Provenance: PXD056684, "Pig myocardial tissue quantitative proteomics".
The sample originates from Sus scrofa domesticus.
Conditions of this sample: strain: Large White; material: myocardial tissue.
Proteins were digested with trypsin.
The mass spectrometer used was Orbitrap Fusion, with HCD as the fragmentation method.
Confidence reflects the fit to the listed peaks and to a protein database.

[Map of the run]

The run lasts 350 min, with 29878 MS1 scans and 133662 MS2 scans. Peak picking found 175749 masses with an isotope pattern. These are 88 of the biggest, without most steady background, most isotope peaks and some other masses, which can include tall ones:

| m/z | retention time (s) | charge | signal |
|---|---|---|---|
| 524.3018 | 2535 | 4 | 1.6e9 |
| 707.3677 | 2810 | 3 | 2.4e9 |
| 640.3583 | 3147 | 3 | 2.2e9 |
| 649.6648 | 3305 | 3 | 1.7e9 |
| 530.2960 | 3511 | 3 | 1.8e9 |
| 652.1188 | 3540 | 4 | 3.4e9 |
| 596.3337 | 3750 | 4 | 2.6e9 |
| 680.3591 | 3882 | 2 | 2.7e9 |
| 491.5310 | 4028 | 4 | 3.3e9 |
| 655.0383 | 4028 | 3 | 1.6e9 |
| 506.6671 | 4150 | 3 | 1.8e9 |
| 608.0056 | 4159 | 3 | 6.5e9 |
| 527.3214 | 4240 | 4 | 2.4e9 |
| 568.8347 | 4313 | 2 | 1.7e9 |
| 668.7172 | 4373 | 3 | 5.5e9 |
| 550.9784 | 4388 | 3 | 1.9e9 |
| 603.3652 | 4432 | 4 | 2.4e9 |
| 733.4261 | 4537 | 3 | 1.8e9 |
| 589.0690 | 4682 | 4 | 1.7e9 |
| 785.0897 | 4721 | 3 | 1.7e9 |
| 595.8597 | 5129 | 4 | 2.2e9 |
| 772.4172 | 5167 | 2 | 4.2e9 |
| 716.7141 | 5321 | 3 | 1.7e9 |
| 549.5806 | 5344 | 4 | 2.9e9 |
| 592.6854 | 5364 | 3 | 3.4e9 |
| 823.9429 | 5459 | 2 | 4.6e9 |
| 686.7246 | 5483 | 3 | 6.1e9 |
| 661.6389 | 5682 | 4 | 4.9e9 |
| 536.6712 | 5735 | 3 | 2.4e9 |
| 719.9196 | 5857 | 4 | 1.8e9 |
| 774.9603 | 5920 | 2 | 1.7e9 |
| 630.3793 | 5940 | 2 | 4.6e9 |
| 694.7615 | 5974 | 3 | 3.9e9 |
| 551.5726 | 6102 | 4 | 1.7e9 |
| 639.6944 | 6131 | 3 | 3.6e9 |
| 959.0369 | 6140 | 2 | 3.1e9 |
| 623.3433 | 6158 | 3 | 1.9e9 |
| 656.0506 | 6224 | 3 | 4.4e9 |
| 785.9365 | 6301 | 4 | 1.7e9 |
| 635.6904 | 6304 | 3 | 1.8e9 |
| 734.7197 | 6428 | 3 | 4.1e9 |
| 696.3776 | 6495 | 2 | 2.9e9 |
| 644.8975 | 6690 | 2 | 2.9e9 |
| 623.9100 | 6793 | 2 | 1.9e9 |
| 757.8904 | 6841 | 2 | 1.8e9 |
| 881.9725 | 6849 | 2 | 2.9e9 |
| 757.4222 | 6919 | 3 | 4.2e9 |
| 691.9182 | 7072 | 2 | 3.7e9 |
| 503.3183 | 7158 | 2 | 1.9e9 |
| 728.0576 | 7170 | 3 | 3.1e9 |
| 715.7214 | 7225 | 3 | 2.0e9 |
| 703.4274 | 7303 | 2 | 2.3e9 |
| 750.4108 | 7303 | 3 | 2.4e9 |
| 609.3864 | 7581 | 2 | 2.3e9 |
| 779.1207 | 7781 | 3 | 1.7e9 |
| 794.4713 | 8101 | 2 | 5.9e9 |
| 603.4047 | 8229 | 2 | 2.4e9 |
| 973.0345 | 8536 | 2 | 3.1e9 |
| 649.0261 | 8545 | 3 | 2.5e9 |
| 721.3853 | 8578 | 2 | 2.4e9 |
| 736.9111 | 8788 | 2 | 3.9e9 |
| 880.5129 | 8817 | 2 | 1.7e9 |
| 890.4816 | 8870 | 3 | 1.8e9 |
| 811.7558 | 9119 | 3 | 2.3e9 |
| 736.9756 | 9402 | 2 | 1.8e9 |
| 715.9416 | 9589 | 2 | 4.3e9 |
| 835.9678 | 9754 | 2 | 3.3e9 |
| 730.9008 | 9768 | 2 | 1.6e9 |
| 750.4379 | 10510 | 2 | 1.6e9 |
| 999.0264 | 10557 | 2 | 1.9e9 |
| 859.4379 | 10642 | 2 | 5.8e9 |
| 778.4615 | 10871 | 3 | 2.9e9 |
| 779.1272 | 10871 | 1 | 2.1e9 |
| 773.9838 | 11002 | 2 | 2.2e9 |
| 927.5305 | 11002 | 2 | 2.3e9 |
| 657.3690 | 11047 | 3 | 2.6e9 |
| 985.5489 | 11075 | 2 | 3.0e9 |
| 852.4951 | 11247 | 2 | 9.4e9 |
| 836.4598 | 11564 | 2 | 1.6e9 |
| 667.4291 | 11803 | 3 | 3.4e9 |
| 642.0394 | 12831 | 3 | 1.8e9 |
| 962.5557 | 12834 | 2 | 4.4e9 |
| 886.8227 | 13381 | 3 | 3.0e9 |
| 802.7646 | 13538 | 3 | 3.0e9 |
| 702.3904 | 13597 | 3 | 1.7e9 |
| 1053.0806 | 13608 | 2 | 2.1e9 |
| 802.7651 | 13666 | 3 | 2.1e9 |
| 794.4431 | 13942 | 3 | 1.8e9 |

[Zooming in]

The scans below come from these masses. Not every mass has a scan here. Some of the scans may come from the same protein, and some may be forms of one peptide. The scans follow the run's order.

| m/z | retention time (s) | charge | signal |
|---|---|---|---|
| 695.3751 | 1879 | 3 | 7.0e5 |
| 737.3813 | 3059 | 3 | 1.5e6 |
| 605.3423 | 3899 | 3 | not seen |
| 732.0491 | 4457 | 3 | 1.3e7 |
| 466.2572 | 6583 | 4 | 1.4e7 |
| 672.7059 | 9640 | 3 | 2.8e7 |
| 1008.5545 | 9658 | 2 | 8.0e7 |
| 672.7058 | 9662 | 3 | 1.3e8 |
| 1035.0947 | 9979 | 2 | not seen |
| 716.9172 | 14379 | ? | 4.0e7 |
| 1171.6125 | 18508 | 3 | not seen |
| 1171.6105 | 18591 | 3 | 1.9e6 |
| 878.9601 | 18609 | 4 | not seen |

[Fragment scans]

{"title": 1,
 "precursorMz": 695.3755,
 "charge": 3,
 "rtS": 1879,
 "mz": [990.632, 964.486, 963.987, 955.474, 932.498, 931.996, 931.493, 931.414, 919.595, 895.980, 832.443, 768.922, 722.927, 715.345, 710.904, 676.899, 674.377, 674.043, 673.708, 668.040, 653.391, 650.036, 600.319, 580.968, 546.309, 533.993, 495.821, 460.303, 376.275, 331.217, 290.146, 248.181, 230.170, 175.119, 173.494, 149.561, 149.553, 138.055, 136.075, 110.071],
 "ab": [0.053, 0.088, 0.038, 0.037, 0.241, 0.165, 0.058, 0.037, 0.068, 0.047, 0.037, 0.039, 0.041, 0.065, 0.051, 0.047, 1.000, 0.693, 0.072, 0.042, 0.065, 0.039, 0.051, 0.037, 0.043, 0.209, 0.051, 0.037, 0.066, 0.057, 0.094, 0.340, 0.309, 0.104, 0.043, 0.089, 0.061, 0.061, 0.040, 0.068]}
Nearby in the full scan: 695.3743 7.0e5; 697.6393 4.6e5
Proposed peptide: (+229.16)-TAM(+15.99)DDSEVAGEK(+229.16)K(+229.16) [90%]
Protein: MICOS complex subunit MIC60 (A0A8D1CJT5)
Labelled peaks: 230.170 whole tag | 331.217 b1+ | 376.275 y1+ | 460.303 y4++ | 495.821 y5++ | 600.319 b4-CH4SO+ | 653.391 y8++ | 674.043 precursor-CH4SO+++ | 674.377 precursor-CH4SO+++ isotope | 710.904 y9++ | 715.345 b5-CH4SO+ | 919.595 y4+ | 931.414 b7-CH4SO+ | 990.632 y5+

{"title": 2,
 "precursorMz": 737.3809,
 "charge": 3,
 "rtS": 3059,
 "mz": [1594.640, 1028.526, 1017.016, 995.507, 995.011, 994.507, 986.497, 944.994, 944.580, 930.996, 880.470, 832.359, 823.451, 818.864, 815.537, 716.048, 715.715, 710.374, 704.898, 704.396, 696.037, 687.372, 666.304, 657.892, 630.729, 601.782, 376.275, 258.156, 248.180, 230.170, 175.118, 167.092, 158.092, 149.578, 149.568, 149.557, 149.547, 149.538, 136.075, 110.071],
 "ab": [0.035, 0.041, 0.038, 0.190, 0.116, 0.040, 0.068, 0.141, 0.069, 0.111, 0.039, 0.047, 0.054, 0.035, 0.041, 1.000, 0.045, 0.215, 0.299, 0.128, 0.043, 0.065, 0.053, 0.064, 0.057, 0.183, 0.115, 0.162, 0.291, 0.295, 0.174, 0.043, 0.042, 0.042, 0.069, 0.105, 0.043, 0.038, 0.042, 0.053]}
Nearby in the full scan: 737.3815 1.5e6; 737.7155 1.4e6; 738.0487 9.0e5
Proposed peptide: (+229.16)-K(+229.16)VEEVRDAMENEM(+15.99)R [90%]
Protein: MICOS complex subunit MIC60 (A0A8D1CJT5)
Labelled peaks: 158.092 y1-NH3+ | 175.118 y1+ | 230.170 whole tag | 258.156 y2-CH4SO+ | 657.892 b7++ | 716.048 precursor-CH4SO+++ | 815.537 b3+ | 823.451 b10++ | 832.359 y7-CH4SO+ | 880.470 b11++ | 944.580 b4+ | 944.994 b12++

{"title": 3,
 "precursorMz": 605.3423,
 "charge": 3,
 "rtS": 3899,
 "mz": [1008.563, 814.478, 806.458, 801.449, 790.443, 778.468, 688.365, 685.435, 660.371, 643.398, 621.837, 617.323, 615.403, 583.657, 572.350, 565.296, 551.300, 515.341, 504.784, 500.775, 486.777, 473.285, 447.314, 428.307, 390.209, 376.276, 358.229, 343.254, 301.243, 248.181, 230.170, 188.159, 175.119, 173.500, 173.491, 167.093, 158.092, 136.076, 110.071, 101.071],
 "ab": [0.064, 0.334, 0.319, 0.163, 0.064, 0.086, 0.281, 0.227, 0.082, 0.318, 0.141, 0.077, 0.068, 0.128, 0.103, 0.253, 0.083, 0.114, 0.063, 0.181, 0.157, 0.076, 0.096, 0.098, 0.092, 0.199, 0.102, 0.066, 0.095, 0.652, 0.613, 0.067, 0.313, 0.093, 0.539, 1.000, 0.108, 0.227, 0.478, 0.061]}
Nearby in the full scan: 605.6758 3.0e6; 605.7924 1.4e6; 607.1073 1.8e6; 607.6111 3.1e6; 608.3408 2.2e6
Proposed peptide: (+229.16)-VVSQYH(+57.02)ELVVQAR [90%]
Protein: MICOS complex subunit MIC60 (A0A8D1CJT5)
Labelled peaks: 101.071 Imm-Q | 110.071 Imm-H | 136.076 Imm-Y | 158.092 y1-NH3+ | 175.119 y1+ | 230.170 whole tag | 301.243 a1+ | 428.307 b2+ | 473.285 y4+ | 500.775 b6++ | 504.784 y8++ | 515.341 b3+ | 565.296 b7++ | 572.350 y5+ | 615.403 a4+ | 621.837 b8++ | 643.398 b4+ | 685.435 y6+ | 778.468 a5+ | 806.458 b5+ | 814.478 y7+ | 1008.563 y8+

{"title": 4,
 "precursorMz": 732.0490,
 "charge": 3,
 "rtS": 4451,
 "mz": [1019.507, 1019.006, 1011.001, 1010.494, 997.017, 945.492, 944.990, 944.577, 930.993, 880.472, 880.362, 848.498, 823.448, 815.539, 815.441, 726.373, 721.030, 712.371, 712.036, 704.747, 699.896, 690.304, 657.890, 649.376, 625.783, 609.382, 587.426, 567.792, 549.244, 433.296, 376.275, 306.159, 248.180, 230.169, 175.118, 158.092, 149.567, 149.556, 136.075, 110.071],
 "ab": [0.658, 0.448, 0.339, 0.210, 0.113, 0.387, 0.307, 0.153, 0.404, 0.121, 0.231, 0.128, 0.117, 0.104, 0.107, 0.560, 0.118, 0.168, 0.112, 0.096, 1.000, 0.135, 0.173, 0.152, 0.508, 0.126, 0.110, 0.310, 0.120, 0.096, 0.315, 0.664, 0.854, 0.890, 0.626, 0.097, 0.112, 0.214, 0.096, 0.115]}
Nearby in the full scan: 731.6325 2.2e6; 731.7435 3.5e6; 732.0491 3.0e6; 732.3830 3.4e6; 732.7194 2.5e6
Relative to scan 2, the neutral mass is about 16.00 Da lighter. Recurring here: that scan's b3+, b4+, b7++, b10++, b11++, b12++ and y1+.
Proposed peptide: (+229.16)-K(+229.16)VEEVRDAMENEMR [99%]
Protein: MICOS complex subunit MIC60 (A0A8D1CJT5)
Labelled peaks: 158.092 y1-NH3+ | 175.118 y1+ | 230.169 whole tag | 306.159 y2+ | 549.244 y4+ | 587.426 b1+ | 625.783 y10++ | 649.376 b7-NH3++ | 657.890 b7++ | 690.304 y11++ | 726.373 precursor-NH3+++ | 815.539 b3+ | 823.448 b10++ | 880.362 y7+ | 880.472 b11++ | 944.577 b4+ | 944.990 b12++ | 945.492 b12++ isotope

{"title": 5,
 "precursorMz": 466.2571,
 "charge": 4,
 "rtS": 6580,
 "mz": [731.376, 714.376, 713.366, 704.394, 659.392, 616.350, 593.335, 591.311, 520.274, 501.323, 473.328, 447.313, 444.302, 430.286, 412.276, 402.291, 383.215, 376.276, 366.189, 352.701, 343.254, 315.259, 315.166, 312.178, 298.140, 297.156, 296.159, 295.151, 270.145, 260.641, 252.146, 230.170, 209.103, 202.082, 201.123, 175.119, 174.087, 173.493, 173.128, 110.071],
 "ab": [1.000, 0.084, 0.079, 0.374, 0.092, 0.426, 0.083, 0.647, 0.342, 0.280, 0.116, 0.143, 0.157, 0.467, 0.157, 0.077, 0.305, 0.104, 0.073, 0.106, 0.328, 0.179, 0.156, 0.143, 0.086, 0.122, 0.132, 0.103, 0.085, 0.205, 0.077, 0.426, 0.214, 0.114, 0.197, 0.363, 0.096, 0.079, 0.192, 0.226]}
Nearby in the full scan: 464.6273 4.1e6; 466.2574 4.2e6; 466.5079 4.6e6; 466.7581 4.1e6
Proposed peptide: (+229.16)-LSADDLNSLIAHAHR [99%]
Protein: MICOS complex subunit MIC60 (A0A8D1CJT5)
Labelled peaks: 110.071 Imm-H | 173.128 internal-SL-CO | 174.087 internal-NS-CO | 175.119 y1+ | 201.123 internal-SL | 202.082 internal-NS | 209.103 internal-AH | 230.170 whole tag | 260.641 y4++ | 295.151 y2-NH3+ | 296.159 y5++ | 297.156 internal-LNS-H2O | 312.178 y2+ | 315.166 internal-LNS | 315.259 a1+ | 343.254 b1+ | 352.701 y6++ | 366.189 y3-NH3+ | 383.215 y3+ | 402.291 a2+ | 412.276 b2-H2O+ | 430.286 b2+ | 473.328 a3+ | 501.323 b3+ | 520.274 y4+ | 591.311 y5+ | 616.350 b4+ | 704.394 y6+ | 713.366 b5-H2O+ | 731.376 b5+

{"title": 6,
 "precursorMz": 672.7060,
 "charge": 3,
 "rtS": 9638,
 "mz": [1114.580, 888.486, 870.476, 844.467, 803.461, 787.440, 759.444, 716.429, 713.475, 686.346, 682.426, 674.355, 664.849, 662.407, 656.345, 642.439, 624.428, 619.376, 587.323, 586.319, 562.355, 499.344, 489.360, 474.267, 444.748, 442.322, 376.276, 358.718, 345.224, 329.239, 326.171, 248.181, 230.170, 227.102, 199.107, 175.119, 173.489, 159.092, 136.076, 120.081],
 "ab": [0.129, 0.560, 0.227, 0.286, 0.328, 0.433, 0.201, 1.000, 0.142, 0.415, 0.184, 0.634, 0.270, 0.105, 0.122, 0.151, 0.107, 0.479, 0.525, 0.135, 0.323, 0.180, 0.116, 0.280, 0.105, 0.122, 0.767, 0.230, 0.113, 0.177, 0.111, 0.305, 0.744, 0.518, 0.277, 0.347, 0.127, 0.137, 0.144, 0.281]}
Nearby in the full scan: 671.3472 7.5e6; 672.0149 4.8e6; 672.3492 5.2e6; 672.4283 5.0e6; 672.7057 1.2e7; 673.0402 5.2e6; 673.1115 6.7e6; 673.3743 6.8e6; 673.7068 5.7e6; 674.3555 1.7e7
Proposed peptide: (+229.16)-ELDSITPEVSPGWK(+229.16) [99%]
Protein: MICOS complex subunit MIC60 (A0A8D1CJT5)
Labelled peaks: 159.092 Imm-W | 199.107 internal-TP | 227.102 internal-PE | 230.170 whole tag | 326.171 internal-PEV | 358.718 y4++ | 376.276 y1+ | 562.355 y2+ | 587.323 b3+ | 619.376 y3+ | 656.345 b4-H2O+ | 674.355 b4+ | 716.429 y4+ | 759.444 a5+ | 787.440 b5+ | 803.461 y5+ | 870.476 b6-H2O+ | 888.486 b6+ | 1114.580 b8+

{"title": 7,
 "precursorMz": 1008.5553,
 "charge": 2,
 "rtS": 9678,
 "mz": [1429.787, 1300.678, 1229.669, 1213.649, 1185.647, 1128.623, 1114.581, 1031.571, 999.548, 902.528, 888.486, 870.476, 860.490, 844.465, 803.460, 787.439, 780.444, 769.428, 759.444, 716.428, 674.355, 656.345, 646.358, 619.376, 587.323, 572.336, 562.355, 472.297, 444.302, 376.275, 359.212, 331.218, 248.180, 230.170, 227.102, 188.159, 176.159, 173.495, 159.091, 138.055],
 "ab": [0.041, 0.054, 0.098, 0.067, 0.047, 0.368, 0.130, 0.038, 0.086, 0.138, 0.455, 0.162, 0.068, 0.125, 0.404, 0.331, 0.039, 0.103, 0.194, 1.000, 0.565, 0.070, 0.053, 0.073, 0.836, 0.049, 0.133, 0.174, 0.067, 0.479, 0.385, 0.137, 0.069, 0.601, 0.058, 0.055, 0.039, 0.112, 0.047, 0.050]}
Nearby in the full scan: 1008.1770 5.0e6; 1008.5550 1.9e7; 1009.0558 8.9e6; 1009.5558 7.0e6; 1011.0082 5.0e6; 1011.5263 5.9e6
The same neutral mass as scan 6, in a different charge state. The peaks in common include scan 6's b5+, b6+, b8+, y1+, y2+, y3+, y4+ and y5+.
Proposed peptide: (+229.16)-ELDSITPEVSPGWK(+229.16) [99%]
Protein: MICOS complex subunit MIC60 (A0A8D1CJT5)
Labelled peaks: 159.091 Imm-W | 227.102 internal-PE | 230.170 whole tag | 331.218 a1+ | 359.212 b1+ | 376.275 y1+ | 444.302 a2+ | 472.297 b2+ | 562.355 y2+ | 587.323 b3+ | 619.376 y3+ | 646.358 a4+ | 656.345 b4-H2O+ | 674.355 b4+ | 716.428 y4+ | 759.444 a5+ | 769.428 b5-H2O+ | 787.439 b5+ | 803.460 y5+ | 860.490 a6+ | 870.476 b6-H2O+ | 888.486 b6+ | 902.528 y6+ | 999.548 precursor-H2O++ | 1031.571 y7+ | 1114.581 b8+ | 1128.623 y8+ | 1185.647 a9+ | 1213.649 b9+ | 1229.669 y9+ | 1300.678 b10+ | 1429.787 y11+

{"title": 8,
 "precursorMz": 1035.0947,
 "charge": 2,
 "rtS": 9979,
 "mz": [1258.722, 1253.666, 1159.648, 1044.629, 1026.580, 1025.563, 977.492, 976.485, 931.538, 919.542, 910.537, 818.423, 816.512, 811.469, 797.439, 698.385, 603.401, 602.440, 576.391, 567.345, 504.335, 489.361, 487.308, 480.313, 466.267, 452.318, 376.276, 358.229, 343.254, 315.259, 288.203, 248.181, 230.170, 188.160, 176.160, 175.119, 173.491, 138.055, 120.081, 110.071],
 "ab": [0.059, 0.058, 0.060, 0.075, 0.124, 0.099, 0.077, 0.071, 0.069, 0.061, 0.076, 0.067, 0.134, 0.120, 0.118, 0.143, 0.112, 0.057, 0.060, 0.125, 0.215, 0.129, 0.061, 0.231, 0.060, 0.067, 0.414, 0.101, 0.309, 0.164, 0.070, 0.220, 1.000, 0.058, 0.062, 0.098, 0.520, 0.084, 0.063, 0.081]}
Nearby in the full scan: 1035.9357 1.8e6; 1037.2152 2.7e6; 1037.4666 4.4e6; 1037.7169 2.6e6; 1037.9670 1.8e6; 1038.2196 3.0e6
Proposed peptide: (+229.16)-LHSMIVDLDNVVQK(+229.16) [99%]
Protein: MICOS complex subunit MIC60 (A0A8D1CJT5)
Labelled peaks: 110.071 Imm-H | 230.170 whole tag | 315.259 a1+ | 343.254 b1+ | 376.276 y1+ | 452.318 a2+ | 480.313 b2+ | 487.308 y2-NH3+ | 504.335 y2+ | 567.345 b3+ | 603.401 y3+ | 698.385 b4+ | 811.469 b5+ | 816.512 y5+ | 910.537 b6+ | 931.538 y6+ | 1025.563 b7+ | 1026.580 precursor-NH3++ | 1044.629 y7+ | 1159.648 y8+ | 1253.666 b9+ | 1258.722 y9+

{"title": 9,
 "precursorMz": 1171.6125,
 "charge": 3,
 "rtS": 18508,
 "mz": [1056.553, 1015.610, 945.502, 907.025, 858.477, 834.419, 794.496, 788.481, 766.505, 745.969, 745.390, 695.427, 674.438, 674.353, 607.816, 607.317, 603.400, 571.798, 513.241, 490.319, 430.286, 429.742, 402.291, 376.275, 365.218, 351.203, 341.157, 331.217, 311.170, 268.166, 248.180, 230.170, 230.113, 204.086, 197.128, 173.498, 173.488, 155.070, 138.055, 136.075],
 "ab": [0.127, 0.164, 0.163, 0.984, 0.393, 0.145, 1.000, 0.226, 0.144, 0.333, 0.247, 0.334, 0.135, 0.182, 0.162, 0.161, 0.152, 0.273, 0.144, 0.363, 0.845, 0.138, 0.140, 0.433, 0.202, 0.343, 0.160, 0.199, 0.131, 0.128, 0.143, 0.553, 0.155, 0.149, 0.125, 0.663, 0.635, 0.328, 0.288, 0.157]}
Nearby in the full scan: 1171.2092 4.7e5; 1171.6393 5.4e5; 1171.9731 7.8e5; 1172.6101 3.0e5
Proposed peptide: (+229.16)-SLEDALSQSAYITQQAIVAQNAAVQAVTAHAN [60%]
Protein: MICOS complex subunit MIC60 (A0A8D1CJT5), if the peptide is right
Labelled peaks: 136.075 Imm-Y | 230.170 whole tag | 341.157 y3+ | 402.291 a2+ | 430.286 b2+ | 513.241 y5+ | 674.353 b4+ | 745.390 b5+ | 858.477 b6+ | 945.502 b7+ | 1056.553 b8-NH3+

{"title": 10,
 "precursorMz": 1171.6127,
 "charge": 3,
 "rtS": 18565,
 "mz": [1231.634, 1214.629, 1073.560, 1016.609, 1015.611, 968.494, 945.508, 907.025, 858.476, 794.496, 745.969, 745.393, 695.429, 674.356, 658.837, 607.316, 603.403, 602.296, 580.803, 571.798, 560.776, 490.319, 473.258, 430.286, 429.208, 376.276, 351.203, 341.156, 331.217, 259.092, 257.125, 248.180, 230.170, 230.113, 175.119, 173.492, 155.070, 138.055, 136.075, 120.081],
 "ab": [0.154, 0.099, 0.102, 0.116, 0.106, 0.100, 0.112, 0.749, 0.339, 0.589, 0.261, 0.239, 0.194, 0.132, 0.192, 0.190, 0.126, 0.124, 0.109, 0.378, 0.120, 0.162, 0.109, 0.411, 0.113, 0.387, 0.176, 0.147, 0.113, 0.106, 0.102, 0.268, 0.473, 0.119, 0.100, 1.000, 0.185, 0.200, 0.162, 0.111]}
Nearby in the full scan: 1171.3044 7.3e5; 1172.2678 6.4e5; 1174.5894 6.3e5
Proposed peptide: (+229.16)-SLEDALSQSAYITQQAIVAQNAAVQAVTAHAN [90%]
Protein: MICOS complex subunit MIC60 (A0A8D1CJT5)
Labelled peaks: 136.075 Imm-Y | 230.170 whole tag | 257.125 y5++ | 341.156 y3+ | 429.208 internal-TQQA | 430.286 b2+ | 674.356 b4+ | 745.393 b5+ | 858.476 b6+ | 945.508 b7+ | 1073.560 b8+ | 1231.634 b10+

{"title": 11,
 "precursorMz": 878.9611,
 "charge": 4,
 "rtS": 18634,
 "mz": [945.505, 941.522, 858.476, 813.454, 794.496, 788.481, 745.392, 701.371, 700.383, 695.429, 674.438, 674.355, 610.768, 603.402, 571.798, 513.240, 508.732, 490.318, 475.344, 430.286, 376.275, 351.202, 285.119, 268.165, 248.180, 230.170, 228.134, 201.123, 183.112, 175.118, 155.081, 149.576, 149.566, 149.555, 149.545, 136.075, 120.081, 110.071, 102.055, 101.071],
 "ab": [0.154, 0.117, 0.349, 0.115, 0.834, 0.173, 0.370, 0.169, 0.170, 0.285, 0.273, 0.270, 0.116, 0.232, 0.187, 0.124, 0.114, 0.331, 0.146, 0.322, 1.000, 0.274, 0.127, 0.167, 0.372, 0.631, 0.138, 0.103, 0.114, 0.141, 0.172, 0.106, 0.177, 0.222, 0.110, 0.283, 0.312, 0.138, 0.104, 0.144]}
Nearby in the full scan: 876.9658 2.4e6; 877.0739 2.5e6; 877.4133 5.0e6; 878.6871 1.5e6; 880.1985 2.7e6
Same neutral mass as scan 10, at another charge. Recurring here: that scan's b2+, b4+, b5+, b6+ and b7+.
Proposed peptide: (+229.16)-SLEDALSQSAYITQQAIVAQNAAVQAVTAHAN [60%]
Protein: MICOS complex subunit MIC60 (A0A8D1CJT5), if the peptide is right
Labelled peaks: 101.071 Imm-Q | 102.055 Imm-E | 110.071 Imm-H | 136.075 Imm-Y | 230.170 whole tag | 430.286 b2+ | 513.240 y5+ | 674.355 b4+ | 745.392 b5+ | 858.476 b6+ | 945.505 b7+

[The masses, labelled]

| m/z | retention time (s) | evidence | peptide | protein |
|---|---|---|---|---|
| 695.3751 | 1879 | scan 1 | (+229.16)-TAM(+15.99)DDSEVAGEK(+229.16)K(+229.16) | MICOS complex subunit MIC60 (A0A8D1CJT5) |
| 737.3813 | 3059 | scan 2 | (+229.16)-K(+229.16)VEEVRDAMENEM(+15.99)R | MICOS complex subunit MIC60 (A0A8D1CJT5) |
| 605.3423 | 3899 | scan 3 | (+229.16)-VVSQYH(+57.02)ELVVQAR | MICOS complex subunit MIC60 (A0A8D1CJT5) |
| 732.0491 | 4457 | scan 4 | (+229.16)-K(+229.16)VEEVRDAMENEMR | MICOS complex subunit MIC60 (A0A8D1CJT5) |
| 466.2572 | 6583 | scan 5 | (+229.16)-LSADDLNSLIAHAHR | MICOS complex subunit MIC60 (A0A8D1CJT5) |
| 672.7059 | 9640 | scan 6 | (+229.16)-ELDSITPEVSPGWK(+229.16) | MICOS complex subunit MIC60 (A0A8D1CJT5) |
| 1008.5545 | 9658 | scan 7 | (+229.16)-ELDSITPEVSPGWK(+229.16) | MICOS complex subunit MIC60 (A0A8D1CJT5) |
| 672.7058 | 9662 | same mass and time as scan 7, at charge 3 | (+229.16)-ELDSITPEVSPGWK(+229.16) | MICOS complex subunit MIC60 (A0A8D1CJT5) |
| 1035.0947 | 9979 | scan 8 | (+229.16)-LHSMIVDLDNVVQK(+229.16) | MICOS complex subunit MIC60 (A0A8D1CJT5) |
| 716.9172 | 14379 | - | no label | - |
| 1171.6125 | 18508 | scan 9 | (+229.16)-SLEDALSQSAYITQQAIVAQNAAVQAVTAHAN (uncertain) | MICOS complex subunit MIC60 (A0A8D1CJT5), if the peptide is right |
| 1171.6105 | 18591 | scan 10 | (+229.16)-SLEDALSQSAYITQQAIVAQNAAVQAVTAHAN | MICOS complex subunit MIC60 (A0A8D1CJT5) |
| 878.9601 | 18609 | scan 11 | (+229.16)-SLEDALSQSAYITQQAIVAQNAAVQAVTAHAN (uncertain) | MICOS complex subunit MIC60 (A0A8D1CJT5), if the peptide is right |

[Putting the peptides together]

- Scans 1, 2, 3, 4, 5, 6, 7, 8 and 10: 7 peptides of MICOS complex subunit MIC60 (A0A8D1CJT5). These scans cover residues 211-242, 246-258, 319-332, 342-354, 360-373, 379-393 and 450-463 of its 741 residues. Scans 9 and 11 may belong here too.